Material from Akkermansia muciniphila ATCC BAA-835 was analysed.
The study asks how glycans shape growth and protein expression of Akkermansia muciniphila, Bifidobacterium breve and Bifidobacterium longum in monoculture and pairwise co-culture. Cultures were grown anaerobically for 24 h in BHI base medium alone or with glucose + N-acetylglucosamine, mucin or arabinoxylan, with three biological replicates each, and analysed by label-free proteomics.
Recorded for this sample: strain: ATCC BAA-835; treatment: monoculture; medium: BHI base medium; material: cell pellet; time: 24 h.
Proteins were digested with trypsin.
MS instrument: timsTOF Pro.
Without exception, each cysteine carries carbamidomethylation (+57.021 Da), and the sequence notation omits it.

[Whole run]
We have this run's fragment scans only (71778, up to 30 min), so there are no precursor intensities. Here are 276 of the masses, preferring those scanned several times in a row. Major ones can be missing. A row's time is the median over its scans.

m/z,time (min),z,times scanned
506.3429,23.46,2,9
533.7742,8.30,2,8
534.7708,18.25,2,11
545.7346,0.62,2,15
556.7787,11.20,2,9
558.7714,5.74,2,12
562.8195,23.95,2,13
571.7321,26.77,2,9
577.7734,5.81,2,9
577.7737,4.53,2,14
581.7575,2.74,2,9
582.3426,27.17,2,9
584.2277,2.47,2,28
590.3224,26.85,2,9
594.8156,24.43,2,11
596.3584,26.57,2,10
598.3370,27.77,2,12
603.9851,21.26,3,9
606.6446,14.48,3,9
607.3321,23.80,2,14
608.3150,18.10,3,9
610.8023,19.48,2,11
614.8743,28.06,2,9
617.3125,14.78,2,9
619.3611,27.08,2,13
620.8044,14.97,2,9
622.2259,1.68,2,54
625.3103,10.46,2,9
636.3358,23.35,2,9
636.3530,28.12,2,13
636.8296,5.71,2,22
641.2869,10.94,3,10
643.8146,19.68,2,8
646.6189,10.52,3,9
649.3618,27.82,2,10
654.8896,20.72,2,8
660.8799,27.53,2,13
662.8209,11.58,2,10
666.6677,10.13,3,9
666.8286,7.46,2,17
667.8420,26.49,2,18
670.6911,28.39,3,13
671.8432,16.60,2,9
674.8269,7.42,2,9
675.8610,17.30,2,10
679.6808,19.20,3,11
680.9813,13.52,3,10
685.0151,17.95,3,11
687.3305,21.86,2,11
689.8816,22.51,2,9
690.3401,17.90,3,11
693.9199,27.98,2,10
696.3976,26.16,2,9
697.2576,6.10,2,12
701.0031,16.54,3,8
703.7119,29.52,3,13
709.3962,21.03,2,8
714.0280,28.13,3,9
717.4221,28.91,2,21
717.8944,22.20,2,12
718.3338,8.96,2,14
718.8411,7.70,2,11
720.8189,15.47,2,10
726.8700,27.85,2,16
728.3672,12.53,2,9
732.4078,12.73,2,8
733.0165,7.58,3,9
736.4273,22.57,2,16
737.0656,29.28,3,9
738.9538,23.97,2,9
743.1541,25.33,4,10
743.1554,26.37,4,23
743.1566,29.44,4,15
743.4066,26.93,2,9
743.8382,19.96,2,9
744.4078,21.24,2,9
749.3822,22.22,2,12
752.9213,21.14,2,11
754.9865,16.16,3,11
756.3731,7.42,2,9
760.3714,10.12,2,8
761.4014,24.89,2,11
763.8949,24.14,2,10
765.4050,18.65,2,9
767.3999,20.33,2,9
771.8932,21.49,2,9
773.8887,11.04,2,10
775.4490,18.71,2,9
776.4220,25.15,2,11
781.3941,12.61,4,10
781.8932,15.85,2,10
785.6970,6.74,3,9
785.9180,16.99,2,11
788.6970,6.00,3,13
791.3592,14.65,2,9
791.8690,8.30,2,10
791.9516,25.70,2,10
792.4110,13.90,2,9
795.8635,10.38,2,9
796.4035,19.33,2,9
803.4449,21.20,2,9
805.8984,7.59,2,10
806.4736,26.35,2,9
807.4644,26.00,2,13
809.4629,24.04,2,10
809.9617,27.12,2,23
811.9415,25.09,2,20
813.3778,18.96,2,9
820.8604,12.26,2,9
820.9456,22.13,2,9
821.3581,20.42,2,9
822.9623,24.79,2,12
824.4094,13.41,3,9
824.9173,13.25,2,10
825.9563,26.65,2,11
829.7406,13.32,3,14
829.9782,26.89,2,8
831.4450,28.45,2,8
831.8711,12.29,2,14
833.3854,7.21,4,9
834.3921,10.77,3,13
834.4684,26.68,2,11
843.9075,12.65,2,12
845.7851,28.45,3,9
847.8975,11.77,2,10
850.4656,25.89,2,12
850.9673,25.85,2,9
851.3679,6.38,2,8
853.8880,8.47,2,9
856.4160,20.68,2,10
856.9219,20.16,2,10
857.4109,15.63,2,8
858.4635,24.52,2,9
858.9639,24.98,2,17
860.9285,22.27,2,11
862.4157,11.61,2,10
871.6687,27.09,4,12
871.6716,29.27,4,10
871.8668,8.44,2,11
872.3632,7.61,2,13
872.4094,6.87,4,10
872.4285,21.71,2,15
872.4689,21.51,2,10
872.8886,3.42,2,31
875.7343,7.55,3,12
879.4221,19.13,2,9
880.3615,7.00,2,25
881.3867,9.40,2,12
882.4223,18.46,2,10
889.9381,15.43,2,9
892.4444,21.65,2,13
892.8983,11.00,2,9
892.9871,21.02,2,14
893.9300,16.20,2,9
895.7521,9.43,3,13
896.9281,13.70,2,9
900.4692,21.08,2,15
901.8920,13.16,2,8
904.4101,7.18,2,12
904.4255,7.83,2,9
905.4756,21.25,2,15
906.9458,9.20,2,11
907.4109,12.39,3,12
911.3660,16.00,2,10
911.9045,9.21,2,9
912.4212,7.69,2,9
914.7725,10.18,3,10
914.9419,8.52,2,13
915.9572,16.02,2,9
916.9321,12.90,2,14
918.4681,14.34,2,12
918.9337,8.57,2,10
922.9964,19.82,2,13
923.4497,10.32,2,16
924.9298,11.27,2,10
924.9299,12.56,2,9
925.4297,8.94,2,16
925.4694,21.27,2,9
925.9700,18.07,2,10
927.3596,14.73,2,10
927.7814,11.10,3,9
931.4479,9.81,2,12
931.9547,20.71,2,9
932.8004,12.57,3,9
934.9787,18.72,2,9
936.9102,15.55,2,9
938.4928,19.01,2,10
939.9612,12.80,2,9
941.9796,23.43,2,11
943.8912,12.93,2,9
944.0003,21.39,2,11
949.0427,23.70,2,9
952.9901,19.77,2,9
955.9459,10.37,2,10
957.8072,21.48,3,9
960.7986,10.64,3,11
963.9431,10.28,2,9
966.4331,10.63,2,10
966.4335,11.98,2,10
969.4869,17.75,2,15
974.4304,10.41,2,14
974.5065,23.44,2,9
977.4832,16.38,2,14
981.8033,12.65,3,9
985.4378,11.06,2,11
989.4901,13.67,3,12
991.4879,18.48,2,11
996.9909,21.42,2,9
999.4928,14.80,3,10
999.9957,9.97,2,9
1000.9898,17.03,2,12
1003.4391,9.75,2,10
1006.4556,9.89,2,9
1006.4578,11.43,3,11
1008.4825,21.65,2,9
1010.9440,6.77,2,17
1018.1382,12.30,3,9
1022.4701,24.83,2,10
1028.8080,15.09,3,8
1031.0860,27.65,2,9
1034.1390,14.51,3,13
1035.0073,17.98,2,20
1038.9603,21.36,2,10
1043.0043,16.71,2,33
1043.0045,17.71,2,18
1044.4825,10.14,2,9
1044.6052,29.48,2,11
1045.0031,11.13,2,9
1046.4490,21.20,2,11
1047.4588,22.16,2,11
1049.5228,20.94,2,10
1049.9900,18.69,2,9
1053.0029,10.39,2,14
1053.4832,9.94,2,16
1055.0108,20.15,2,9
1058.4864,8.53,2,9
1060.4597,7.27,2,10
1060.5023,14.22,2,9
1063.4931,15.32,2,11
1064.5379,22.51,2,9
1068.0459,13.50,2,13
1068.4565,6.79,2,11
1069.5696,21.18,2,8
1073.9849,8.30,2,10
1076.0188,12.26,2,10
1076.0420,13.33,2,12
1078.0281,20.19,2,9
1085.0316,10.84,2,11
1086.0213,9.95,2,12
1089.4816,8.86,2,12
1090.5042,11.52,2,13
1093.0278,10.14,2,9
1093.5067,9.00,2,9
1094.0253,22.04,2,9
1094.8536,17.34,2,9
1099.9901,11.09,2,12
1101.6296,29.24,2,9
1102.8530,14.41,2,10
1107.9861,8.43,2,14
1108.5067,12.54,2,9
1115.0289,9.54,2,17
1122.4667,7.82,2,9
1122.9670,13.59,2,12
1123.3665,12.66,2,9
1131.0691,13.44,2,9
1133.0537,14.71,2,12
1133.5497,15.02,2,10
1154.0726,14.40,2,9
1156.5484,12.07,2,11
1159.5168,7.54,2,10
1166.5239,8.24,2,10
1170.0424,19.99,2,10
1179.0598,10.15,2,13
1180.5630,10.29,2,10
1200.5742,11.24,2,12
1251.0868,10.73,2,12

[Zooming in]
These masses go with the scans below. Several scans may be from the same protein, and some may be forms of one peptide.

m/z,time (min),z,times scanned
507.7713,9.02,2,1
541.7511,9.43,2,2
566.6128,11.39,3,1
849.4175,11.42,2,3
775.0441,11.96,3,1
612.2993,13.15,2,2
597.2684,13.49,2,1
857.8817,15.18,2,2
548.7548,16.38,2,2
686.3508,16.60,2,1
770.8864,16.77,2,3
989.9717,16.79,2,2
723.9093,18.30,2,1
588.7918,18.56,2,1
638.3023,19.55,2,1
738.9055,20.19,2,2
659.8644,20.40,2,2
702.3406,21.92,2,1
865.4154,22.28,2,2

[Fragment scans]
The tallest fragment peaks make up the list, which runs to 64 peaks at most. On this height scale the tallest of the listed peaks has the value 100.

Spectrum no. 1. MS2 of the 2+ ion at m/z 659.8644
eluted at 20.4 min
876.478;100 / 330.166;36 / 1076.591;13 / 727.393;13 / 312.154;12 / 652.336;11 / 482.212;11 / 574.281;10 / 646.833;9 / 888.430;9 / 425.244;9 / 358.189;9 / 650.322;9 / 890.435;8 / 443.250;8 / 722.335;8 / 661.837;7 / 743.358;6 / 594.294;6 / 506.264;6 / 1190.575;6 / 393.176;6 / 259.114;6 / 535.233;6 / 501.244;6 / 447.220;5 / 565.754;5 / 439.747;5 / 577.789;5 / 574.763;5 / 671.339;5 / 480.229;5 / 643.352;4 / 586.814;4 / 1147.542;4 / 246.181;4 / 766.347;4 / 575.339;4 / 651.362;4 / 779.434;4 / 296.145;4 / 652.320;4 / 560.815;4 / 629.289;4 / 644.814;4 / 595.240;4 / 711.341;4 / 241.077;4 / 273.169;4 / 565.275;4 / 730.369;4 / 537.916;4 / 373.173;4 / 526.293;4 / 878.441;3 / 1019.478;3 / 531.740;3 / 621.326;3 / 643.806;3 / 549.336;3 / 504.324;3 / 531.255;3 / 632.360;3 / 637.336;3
Best match: IESLPFGDTIVK (confidence 99%)
Assignments:
246.18 y2
312.15 b3-H2O
330.17 b3
425.24 b4-H2O
443.25 b4
575.34 y5
632.36 y6
779.43 y7
876.48 y8
1076.59 y10

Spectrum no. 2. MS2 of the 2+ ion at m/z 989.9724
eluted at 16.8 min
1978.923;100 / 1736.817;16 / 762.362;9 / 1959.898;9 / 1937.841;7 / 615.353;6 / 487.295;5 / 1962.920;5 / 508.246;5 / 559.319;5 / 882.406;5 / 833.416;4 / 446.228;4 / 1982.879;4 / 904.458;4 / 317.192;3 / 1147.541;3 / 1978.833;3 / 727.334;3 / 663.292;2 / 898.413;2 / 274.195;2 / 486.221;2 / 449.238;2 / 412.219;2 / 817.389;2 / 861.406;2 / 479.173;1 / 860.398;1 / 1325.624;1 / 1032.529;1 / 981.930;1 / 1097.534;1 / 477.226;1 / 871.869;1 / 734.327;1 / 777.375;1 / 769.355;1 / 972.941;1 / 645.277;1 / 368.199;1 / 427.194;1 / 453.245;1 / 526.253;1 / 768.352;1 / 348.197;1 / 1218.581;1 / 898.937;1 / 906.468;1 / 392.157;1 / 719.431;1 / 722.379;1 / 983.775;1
Best match: QNPSVQNSEICYLGDVR (confidence 90%)
Assignments:
427.19 b4
446.23 y4
508.25 b5-H2O
526.25 b5
559.32 y5
722.38 y6
727.33 y12 2+
768.35 b7
860.40 y15-NH3 2+
882.41 y7
1097.53 b10
1325.62 y11
1736.82 y15
1978.92 precursor
Probably mixed in: AIYEADVADQASMQGLAAR (2+), giving y3 317.19, y5 487.30, y6 615.35, b6 663.29, b7 762.36, y9 904.46, y11 1147.54, y12 1218.58

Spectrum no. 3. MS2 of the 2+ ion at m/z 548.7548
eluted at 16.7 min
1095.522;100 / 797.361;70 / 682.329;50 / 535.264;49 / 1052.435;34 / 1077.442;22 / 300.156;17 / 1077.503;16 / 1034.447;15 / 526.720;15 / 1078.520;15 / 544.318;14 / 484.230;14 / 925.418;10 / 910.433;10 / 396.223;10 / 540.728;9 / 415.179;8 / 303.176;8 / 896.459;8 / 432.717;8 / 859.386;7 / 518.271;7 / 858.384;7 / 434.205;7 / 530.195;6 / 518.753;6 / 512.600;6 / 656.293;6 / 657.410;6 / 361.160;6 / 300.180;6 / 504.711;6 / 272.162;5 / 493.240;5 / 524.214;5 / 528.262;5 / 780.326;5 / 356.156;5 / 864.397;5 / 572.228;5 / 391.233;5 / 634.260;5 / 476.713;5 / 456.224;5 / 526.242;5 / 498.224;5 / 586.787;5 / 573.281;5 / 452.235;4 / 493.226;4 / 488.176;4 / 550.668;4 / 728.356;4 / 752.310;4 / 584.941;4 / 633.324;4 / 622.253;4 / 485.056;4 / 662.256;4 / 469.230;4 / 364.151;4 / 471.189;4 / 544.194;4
Best match: DALDFTMQR (confidence 99%)
Assignments:
272.16 a3
300.16 b3
303.18 y2
364.15 DFT internal
415.18 b4
535.26 y4
682.33 y5
780.33 y6-NH3
797.36 y6
910.43 y7

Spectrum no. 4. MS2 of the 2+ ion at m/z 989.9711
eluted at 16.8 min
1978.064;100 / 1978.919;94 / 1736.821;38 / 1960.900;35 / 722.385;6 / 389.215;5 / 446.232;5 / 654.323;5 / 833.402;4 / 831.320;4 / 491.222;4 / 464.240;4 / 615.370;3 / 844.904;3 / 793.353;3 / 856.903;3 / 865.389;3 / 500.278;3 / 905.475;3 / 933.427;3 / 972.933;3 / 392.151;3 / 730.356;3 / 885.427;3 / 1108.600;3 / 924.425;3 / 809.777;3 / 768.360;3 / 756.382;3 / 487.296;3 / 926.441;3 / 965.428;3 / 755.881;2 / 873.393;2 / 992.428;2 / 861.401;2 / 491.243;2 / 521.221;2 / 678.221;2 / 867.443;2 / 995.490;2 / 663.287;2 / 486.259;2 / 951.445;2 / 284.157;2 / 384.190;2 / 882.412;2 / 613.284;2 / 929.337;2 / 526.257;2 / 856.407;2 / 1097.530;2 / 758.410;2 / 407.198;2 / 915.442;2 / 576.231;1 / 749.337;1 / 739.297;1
Same precursor as scan 2 and at about the same time. The peaks in common include scan 2's b5, b7, b10, y4, y6, y7 and y15.
Best match: QNPSVQNSEICYLGDVR (confidence 90%)
Assignments:
389.22 y3
446.23 y4
526.26 b5
654.32 b6
722.39 y6
768.36 b7
865.39 y7-NH3
882.41 y7
995.49 y8
1097.53 b10
1736.82 y15
1978.92 precursor

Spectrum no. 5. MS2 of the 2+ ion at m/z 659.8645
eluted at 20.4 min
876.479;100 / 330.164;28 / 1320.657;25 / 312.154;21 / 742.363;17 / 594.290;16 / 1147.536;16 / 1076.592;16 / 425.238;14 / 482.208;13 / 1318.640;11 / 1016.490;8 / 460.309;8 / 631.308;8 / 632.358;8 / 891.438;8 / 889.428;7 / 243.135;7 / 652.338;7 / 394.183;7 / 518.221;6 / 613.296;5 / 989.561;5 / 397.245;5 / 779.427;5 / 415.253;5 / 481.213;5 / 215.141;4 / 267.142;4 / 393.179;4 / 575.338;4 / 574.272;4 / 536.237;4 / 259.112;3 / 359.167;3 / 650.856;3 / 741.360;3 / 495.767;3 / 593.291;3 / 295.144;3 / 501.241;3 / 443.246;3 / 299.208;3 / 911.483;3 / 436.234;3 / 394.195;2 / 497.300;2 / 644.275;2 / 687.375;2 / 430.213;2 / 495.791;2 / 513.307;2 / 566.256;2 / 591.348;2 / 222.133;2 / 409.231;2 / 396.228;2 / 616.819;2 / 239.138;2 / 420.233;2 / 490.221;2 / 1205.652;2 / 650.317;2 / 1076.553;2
The same precursor as scan 1 and at about the same time. Recurring here: that scan's b3, b4, y5, y6, y7, y8 and y10.
Best match: IESLPFGDTIVK (confidence 99%)
Assignments:
215.14 a2
243.14 b2
312.15 b3-H2O
330.16 b3
415.25 a4
425.24 b4-H2O
443.25 b4
460.31 y4
518.22 PFGDT internal
575.34 y5
631.31 PFGDTI internal
632.36 y6
650.86 precursor-H2O 2+
687.38 b6
779.43 y7
876.48 y8
989.56 y9
1076.59 y10

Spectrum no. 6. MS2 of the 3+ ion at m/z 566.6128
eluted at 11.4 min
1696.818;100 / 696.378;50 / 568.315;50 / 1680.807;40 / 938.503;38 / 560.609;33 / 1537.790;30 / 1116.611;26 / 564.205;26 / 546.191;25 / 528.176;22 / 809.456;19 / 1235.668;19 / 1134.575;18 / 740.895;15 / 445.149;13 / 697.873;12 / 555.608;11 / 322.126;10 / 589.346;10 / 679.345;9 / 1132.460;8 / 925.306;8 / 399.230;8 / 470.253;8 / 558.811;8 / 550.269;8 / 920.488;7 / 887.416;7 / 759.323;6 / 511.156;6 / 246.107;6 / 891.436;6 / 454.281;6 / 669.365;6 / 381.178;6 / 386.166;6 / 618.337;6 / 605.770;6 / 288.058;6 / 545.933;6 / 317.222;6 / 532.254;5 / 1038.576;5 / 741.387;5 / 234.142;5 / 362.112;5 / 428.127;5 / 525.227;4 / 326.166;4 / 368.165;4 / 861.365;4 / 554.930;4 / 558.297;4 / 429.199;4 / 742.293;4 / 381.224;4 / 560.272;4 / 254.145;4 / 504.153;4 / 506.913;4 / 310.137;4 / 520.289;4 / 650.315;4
Best match: CGSGTTPVELQNHGIK (confidence 99%)
Assignments:
246.11 SGT internal
317.22 y3
362.11 b4
445.15 b5-H2O
454.28 y4
546.19 b6-H2O
558.81 y10-H2O 2+
560.61 precursor-H2O 3+
564.21 b6
568.32 y5
618.34 y11 2+
679.35 y6-NH3
696.38 y6
740.90 y14 2+
809.46 y7
920.49 y8-H2O
938.50 y8
1116.61 y10-H2O
1235.67 y11
1537.79 y15

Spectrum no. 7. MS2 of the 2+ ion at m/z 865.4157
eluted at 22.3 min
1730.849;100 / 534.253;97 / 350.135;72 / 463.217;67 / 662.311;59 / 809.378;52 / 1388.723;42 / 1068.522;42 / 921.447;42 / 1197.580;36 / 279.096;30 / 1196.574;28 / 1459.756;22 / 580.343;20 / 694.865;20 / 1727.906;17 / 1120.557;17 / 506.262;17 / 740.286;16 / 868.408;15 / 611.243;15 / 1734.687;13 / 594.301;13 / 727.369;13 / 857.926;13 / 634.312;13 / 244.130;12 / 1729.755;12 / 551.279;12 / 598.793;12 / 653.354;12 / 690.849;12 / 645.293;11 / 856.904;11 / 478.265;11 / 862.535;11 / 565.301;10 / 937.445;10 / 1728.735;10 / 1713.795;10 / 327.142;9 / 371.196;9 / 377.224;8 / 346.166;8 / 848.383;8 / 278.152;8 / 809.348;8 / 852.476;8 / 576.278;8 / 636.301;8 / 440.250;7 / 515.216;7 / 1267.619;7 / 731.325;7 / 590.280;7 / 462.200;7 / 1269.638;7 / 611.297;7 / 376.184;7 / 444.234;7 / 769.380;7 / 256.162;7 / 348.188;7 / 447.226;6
Best match: DYALAQFGPMASTVMK (confidence 99%)
Assignments:
256.16 ALA internal
278.15 y2
279.10 b2
348.19 YAL internal
350.14 b3
377.22 y3
463.22 b4
478.27 y4
506.26 a5
534.25 b5
565.30 y5
590.28 y11-NH3 2+
598.79 y11 2+
634.31 y12 2+
645.29 b6-NH3
662.31 b6
690.85 y13 2+
809.38 b7
848.38 b8-H2O
856.90 precursor-NH3 2+
921.45 y9
1068.52 y10
1196.57 y11
1197.58 y11 iso1
1267.62 y12

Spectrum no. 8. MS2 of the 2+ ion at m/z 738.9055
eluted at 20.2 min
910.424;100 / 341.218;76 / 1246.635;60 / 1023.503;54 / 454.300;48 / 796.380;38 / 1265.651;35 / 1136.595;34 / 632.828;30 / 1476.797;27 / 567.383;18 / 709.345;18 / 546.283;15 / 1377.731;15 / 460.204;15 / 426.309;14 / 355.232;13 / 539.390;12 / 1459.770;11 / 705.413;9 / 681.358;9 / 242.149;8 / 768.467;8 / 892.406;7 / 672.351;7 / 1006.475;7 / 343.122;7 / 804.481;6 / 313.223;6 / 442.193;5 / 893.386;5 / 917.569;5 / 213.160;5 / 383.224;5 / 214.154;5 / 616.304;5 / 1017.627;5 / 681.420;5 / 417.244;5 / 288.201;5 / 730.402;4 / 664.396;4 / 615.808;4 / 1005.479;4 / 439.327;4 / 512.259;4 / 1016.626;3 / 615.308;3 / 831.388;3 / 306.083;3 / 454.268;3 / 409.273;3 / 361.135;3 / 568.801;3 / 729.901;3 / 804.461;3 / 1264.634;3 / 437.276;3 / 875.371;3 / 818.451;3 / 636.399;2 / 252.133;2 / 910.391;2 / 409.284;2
Best match: VLQLINSYEELR (confidence 99%)
Assignments:
213.16 b2
214.15 LQ-CO internal
242.15 LQ internal
288.20 y2
313.22 a3
341.22 b3
355.23 LQL internal
417.24 y3
426.31 a4
437.28 b4-NH3
454.30 b4
512.26 y8 2+
539.39 a5
546.28 y4
567.38 b5
568.80 y9 2+
632.83 y10 2+
664.40 b6-NH3
681.42 b6
709.35 y5
729.90 precursor-H2O 2+
730.40 precursor-NH3 2+
768.47 b7
796.38 y6
892.41 y7-H2O
893.39 y7-NH3
910.42 y7
1006.48 y8-NH3
1023.50 y8
1136.60 y9
1246.64 y10-H2O
1264.63 y10
1377.73 y11
1476.80 precursor
Probably mixed in: SGDTVVLVTVVSATK (2+), giving b4 361.14, b5 460.20, b7 672.35, y7 705.41, y8 804.48, y9 917.57, y10 1016.63

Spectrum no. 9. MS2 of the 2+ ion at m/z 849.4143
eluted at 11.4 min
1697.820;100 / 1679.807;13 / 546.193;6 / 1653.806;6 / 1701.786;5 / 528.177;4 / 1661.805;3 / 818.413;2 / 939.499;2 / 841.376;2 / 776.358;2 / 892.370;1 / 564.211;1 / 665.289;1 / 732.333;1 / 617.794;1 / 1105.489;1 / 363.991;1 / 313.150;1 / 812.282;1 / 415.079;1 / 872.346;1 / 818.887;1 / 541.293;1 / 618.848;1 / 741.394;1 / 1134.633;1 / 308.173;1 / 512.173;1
Best match: CGSGTTPVELQNHGIK (confidence 60%)
Assignments:
546.19 b6-H2O
564.21 b6
776.36 b15 2+
1134.63 y10
1697.82 precursor

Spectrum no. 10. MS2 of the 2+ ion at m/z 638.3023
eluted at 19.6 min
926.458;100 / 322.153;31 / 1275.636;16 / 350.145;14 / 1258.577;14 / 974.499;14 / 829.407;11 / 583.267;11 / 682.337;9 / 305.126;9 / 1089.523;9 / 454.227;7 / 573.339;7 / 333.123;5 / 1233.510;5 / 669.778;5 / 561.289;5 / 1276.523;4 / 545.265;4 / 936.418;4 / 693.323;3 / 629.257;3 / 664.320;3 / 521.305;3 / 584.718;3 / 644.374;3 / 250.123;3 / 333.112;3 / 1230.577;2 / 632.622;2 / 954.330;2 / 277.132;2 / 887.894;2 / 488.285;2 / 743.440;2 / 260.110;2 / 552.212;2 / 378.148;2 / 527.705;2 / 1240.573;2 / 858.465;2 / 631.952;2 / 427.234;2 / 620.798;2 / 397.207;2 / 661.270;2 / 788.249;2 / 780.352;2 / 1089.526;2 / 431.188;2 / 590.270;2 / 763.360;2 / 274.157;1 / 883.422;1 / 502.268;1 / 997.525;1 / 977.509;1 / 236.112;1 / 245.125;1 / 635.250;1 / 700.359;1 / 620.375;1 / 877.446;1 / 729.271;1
Best match: WYPFVEGYSK (confidence 99%)
Assignments:
245.13 PF internal
322.15 a2
350.15 b2
397.21 y3
454.23 y4
545.27 y9 2+
583.27 y5
664.32 y6-H2O
682.34 y6
693.32 PFVEGY internal
829.41 y7
926.46 y8
1089.53 y9

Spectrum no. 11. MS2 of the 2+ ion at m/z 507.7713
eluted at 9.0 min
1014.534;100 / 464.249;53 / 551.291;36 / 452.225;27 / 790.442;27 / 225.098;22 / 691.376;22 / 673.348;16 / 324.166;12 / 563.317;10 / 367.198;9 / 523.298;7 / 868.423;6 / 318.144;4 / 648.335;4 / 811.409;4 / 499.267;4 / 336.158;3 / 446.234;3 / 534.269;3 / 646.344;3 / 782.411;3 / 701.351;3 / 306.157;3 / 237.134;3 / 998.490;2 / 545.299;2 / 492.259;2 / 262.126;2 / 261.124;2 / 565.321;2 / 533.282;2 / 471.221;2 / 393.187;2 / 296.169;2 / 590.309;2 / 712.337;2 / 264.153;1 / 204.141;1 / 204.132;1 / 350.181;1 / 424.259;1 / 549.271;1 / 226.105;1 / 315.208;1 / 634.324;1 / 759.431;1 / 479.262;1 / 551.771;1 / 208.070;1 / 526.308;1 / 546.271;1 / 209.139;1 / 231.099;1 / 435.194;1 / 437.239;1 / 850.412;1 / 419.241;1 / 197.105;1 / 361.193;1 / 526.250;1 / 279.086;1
Best match: SHVQVPYGK (confidence 99%)
Assignments:
197.11 a2
204.13 y2
209.14 HV-CO internal
225.10 b2
237.13 HV internal
261.12 PY internal
296.17 a3
306.16 b3-H2O
318.14 PYG internal
324.17 b3
367.20 y3
435.19 b4-NH3
452.23 b4
464.25 y4
523.30 a5
533.28 b5-H2O
534.27 b5-NH3
551.29 b5
563.32 y5
691.38 y6
790.44 y7
811.41 b7
850.41 b8-H2O
868.42 b8
1014.53 precursor

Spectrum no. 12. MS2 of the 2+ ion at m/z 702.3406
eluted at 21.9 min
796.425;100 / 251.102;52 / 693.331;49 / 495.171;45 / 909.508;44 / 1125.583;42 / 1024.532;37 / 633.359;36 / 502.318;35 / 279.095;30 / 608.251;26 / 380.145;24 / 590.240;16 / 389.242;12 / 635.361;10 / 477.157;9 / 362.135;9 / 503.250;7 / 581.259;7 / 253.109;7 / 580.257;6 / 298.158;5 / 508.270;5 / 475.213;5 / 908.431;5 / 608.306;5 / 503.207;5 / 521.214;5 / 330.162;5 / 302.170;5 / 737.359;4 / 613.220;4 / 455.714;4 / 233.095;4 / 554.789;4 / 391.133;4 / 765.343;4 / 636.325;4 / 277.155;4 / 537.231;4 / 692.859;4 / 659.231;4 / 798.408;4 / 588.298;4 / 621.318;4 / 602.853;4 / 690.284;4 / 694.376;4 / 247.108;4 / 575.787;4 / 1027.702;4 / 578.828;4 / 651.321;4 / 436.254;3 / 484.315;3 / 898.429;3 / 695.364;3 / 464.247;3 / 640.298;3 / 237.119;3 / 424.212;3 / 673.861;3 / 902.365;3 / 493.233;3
Best match: DYTDIYMLELK (confidence 99%)
Assignments:
251.10 a2
277.16 IY internal
279.10 b2
330.16 TDI internal
362.14 b3-H2O
380.15 b3
389.24 y3
477.16 b4-H2O
484.32 y4-H2O
495.17 b4
502.32 y4
554.79 y9-NH3 2+
580.26 a5
590.24 b5-H2O
608.25 b5
633.36 y5
636.33 y10-NH3 2+
693.33 precursor-H2O 2+
796.43 y6
902.37 b7
909.51 y7
1024.53 y8
1125.58 y9

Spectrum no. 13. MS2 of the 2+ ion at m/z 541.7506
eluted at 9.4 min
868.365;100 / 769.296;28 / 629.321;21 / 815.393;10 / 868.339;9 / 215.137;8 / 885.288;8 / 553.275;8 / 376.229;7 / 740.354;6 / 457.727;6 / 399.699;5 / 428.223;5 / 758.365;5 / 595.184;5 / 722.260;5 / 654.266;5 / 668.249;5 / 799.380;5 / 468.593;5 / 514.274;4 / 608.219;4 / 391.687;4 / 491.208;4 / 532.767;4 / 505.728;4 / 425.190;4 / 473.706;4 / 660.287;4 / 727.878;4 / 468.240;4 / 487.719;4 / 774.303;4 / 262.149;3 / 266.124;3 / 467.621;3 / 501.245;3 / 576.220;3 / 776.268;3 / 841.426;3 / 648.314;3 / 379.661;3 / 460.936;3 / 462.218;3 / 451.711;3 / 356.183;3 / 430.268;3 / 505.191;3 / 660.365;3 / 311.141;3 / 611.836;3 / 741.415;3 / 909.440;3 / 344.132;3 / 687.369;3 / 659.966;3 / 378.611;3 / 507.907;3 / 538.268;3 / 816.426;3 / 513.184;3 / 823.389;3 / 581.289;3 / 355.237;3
Best match: TIVDNDDYK (confidence 85%)
Assignments:
215.14 b2
654.27 y5
769.30 y6
868.37 y7

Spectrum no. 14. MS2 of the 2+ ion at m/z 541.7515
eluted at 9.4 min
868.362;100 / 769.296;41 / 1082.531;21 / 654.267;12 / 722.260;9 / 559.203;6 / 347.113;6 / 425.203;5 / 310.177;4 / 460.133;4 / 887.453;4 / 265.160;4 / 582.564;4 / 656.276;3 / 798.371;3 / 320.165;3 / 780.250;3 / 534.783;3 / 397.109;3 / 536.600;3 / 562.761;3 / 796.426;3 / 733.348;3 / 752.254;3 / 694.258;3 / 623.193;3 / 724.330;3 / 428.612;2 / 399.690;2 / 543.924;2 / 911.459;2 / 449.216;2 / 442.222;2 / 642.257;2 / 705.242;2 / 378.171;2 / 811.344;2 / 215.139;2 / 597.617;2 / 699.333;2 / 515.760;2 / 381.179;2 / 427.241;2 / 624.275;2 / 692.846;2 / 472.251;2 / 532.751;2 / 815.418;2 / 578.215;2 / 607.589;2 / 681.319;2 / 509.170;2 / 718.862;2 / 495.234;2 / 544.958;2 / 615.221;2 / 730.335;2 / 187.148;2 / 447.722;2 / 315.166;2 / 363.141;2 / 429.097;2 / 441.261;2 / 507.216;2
The same precursor as scan 13 and at about the same time. The peaks in common include scan 13's b2, y5, y6 and y7.
Best match: TIVDNDDYK (confidence 99%)
Assignments:
215.14 b2
310.18 y2
425.20 y3
460.13 DNDD internal
532.75 precursor-H2O 2+
654.27 y5
769.30 y6
868.36 y7

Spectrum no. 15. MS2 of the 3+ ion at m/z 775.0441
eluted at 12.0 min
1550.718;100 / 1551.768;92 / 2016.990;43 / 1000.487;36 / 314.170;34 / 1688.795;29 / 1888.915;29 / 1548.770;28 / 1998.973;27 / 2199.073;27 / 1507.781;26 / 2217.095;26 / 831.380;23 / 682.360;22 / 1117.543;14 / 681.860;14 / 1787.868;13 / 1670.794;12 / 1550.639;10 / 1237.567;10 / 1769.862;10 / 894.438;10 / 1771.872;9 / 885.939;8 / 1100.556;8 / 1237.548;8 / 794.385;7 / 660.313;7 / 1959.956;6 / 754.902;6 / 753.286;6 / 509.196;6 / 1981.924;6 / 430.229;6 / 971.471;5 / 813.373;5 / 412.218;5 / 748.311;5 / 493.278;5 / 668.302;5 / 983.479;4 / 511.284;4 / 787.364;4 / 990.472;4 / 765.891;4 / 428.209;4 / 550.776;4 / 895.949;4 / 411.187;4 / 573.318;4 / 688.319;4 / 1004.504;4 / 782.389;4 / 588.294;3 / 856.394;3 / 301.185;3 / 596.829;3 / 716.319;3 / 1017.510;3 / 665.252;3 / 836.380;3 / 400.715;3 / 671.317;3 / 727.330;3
Best match: none found

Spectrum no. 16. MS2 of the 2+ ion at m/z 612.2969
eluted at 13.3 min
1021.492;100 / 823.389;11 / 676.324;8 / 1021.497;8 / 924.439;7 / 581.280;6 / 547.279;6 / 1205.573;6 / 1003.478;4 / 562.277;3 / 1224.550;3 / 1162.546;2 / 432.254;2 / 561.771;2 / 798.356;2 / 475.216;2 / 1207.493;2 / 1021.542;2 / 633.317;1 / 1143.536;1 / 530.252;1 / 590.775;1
Best match: TTPTFEDAVSR (confidence 99%)
Assignments:
432.25 y4
475.22 PTFE internal
530.25 b5-H2O
547.28 y5
561.77 y10 2+
676.32 y6
823.39 y7
924.44 y8
1003.48 y9-H2O
1021.50 y9

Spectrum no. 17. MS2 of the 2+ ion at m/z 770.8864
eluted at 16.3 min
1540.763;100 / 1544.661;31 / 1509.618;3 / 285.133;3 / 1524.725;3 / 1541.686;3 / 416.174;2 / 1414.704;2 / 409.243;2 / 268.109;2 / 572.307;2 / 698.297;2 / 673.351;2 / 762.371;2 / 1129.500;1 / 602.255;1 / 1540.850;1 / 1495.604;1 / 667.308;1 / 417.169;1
Best match: KYNVDTFTYYVK (confidence 90%)
Assignments:
409.24 y3
572.31 y4
673.35 y5
762.37 precursor-NH3 2+
1540.76 precursor

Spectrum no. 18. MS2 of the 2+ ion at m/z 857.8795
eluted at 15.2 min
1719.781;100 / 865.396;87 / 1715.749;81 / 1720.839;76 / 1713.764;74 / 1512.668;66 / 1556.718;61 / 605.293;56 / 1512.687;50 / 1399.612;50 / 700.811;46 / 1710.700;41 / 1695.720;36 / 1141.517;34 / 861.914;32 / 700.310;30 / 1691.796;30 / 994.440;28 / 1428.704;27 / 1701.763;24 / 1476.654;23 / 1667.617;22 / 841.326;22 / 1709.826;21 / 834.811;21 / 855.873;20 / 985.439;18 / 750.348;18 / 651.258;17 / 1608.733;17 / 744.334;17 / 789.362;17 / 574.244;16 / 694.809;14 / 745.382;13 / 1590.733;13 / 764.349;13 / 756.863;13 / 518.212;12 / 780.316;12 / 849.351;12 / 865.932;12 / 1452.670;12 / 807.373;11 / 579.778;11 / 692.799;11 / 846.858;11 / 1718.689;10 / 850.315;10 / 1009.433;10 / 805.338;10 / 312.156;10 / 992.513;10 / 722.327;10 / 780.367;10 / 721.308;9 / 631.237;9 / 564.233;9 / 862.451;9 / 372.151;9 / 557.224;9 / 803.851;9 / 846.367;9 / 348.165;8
Best match: KAFEEPYEFQDQPS (confidence 90%)
Assignments:
557.22 y5-NH3
574.24 y5
605.29 b5
692.80 b11 2+
721.31 y6
849.35 precursor-NH3 2+
865.40 b7
994.44 b8
1141.52 b9
1512.67 b12

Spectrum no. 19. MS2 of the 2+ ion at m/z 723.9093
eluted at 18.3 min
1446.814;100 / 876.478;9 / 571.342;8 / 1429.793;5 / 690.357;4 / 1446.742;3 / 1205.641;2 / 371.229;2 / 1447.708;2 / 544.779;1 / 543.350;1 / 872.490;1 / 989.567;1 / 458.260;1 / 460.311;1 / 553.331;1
Compared with scan 5, the neutral mass is about 128.09 Da heavier. The peaks in common include scan 5's y4, y8 and y9. Shifted by that mass: that scan's b2 to 371.23 (b3 here), b3 to 458.26 (b4 here), b4 to 571.34 (b5 here).
Best match: KIESLPFGDTIVK (confidence 99%)
Assignments:
371.23 b3
458.26 b4
460.31 y4
543.35 a5
544.78 b10 2+
553.33 b5-H2O
571.34 b5
872.49 b8
876.48 y8
989.57 y9
1205.64 y11
1446.81 precursor

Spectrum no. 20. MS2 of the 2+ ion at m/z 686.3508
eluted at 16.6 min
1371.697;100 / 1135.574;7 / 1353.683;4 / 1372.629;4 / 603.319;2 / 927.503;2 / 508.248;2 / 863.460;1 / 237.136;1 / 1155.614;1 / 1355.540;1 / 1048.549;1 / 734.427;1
Best match: HVSGQELLEGFR (confidence 90%)
Assignments:
237.14 b2
508.25 y4
603.32 y5-H2O
734.43 y6
863.46 y7
1048.55 y9
1135.57 y10
1371.70 precursor

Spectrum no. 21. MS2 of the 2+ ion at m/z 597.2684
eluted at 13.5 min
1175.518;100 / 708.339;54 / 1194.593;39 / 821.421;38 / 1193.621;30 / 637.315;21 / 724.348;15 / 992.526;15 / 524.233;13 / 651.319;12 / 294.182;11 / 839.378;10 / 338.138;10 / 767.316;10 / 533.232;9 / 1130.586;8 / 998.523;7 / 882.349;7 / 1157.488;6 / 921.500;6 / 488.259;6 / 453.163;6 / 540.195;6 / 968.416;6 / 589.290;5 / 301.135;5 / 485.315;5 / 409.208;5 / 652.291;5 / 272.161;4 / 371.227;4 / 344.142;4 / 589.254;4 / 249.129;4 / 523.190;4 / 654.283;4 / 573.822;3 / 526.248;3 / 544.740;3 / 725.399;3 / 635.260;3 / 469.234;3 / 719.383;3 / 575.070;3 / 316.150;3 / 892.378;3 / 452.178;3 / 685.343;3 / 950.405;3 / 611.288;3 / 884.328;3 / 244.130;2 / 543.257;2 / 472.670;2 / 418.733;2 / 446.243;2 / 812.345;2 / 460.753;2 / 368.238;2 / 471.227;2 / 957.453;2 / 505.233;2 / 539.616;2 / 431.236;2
Best match: QPEDSLDDFK (confidence 99%)
Assignments:
294.18 y2
316.15 DSL internal
338.14 b3-NH3
344.14 LDD internal
409.21 y3
452.18 b4-H2O
453.16 b4-NH3
524.23 y4
533.23 y9 2+
540.20 b5-NH3
637.32 y5
652.29 b6-H2O
724.35 y6
767.32 b7-H2O
839.38 y7
882.35 b8-H2O
950.41 y8-H2O
968.42 y8
Probably mixed in: TVAVIGYGAQGR (2+), giving b3 272.16, b4 371.23, y4 431.24, y5 488.26, y6 651.32, y7 708.34, y8 821.42

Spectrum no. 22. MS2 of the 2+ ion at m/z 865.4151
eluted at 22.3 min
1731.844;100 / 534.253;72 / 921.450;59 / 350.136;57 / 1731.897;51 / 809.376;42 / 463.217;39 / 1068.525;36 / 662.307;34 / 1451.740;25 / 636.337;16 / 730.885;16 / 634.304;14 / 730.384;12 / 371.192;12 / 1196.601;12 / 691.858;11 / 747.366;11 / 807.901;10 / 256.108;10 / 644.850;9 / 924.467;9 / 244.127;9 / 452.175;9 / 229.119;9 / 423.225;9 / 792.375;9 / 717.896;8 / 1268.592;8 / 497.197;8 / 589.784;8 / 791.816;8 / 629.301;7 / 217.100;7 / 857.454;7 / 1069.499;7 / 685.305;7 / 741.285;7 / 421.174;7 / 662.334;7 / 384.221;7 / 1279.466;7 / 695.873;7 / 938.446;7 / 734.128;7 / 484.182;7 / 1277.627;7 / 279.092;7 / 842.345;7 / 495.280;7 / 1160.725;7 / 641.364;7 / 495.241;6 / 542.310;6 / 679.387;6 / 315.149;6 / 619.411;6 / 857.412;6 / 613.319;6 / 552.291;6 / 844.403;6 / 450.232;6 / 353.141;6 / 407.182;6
Same precursor as scan 7 and at about the same time. Shared peaks include that scan's b4, b5, b6, b7, y9, y10, y11 and y12 2+.
Best match: DYALAQFGPMASTVMK (confidence 99%)
Assignments:
350.14 b3
384.22 ALAQ internal
463.22 b4
534.25 b5
589.78 y11-H2O 2+
634.30 y12 2+
636.34 y6
662.31 b6
807.90 y15 2+
809.38 b7
921.45 y9
1068.53 y10
1196.60 y11
1451.74 y14

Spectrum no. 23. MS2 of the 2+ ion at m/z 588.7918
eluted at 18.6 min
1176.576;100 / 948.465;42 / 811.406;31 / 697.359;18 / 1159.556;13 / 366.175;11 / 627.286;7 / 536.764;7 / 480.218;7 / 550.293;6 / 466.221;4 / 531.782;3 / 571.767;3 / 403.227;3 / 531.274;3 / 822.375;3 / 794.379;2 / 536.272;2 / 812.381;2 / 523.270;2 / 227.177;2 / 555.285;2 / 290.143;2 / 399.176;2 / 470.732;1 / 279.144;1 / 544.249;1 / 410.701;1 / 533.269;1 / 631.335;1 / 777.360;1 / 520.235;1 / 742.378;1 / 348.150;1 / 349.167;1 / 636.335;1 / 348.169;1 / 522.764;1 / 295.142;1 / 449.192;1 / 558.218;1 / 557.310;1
Best match: DIHNFFLDR (confidence 99%)
Assignments:
290.14 y2
295.14 FF internal
348.17 b3-H2O
366.18 b3
399.18 HNF internal
403.23 y3
466.22 y7-NH3 2+
480.22 b4
522.76 y8-NH3 2+
531.27 y8 2+
533.27 y4-NH3
550.29 y4
627.29 b5
697.36 y5
794.38 y6-NH3
811.41 y6
948.47 y7
1176.58 precursor

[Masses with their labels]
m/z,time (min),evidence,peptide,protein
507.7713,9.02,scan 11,SHVQVPYGK,site-specific DNA-methyltransferase (cytosine-N(4)-specific) (B2UMV9)
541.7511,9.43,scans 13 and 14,TIVDNDDYK,site-specific DNA-methyltransferase (cytosine-N(4)-specific) (B2UMV9)
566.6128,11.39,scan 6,CGSGTTPVELQNHGIK,site-specific DNA-methyltransferase (cytosine-N(4)-specific) (B2UMV9)
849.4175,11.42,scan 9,CGSGTTPVELQNHGIK (uncertain),"site-specific DNA-methyltransferase (cytosine-N(4)-specific) (B2UMV9), if the peptide is right"
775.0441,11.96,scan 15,unknown,-
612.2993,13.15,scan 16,TTPTFEDAVSR,Uncharacterized protein (B2ULR9)
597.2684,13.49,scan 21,QPEDSLDDFK,Uncharacterized protein (B2ULR9)
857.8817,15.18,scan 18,KAFEEPYEFQDQPS,Uncharacterized protein (B2ULR9)
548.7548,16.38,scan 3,DALDFTMQR,Uncharacterized protein (B2ULR9)
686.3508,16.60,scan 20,HVSGQELLEGFR,Uncharacterized protein (B2ULR9)
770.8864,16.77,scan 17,KYNVDTFTYYVK,site-specific DNA-methyltransferase (cytosine-N(4)-specific) (B2UMV9)
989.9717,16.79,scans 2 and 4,QNPSVQNSEICYLGDVR,site-specific DNA-methyltransferase (cytosine-N(4)-specific) (B2UMV9)
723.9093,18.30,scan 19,KIESLPFGDTIVK,site-specific DNA-methyltransferase (cytosine-N(4)-specific) (B2UMV9)
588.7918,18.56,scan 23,DIHNFFLDR,site-specific DNA-methyltransferase (cytosine-N(4)-specific) (B2UMV9)
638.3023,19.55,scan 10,WYPFVEGYSK,site-specific DNA-methyltransferase (cytosine-N(4)-specific) (B2UMV9)
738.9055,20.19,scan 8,VLQLINSYEELR,site-specific DNA-methyltransferase (cytosine-N(4)-specific) (B2UMV9)
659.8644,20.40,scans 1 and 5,IESLPFGDTIVK,site-specific DNA-methyltransferase (cytosine-N(4)-specific) (B2UMV9)
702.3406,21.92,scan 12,DYTDIYMLELK,site-specific DNA-methyltransferase (cytosine-N(4)-specific) (B2UMV9)
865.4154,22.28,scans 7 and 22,DYALAQFGPMASTVMK,Uncharacterized protein (B2ULR9)

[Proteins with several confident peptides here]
- Scans 1, 2, 4, 5, 6, 8, 10, 11, 12, 13, 14, 17, 19 and 23: 11 peptides of site-specific DNA-methyltransferase (cytosine-N(4)-specific) (Amuc_0325, B2UMV9). These scans cover residues 31-40, 62-77, 98-109, 124-136, 162-170, 209-217, 232-248, 273-295 and 304-312 of its 431 residues. Scan 9 may belong here too.
- Scans 3, 7, 16, 18, 20, 21 and 22: 6 peptides of Uncharacterized protein (Amuc_0118, B2ULR9). These scans cover residues 2-12, 30-38, 49-76, 102-111 and 118-131 of its 131 residues.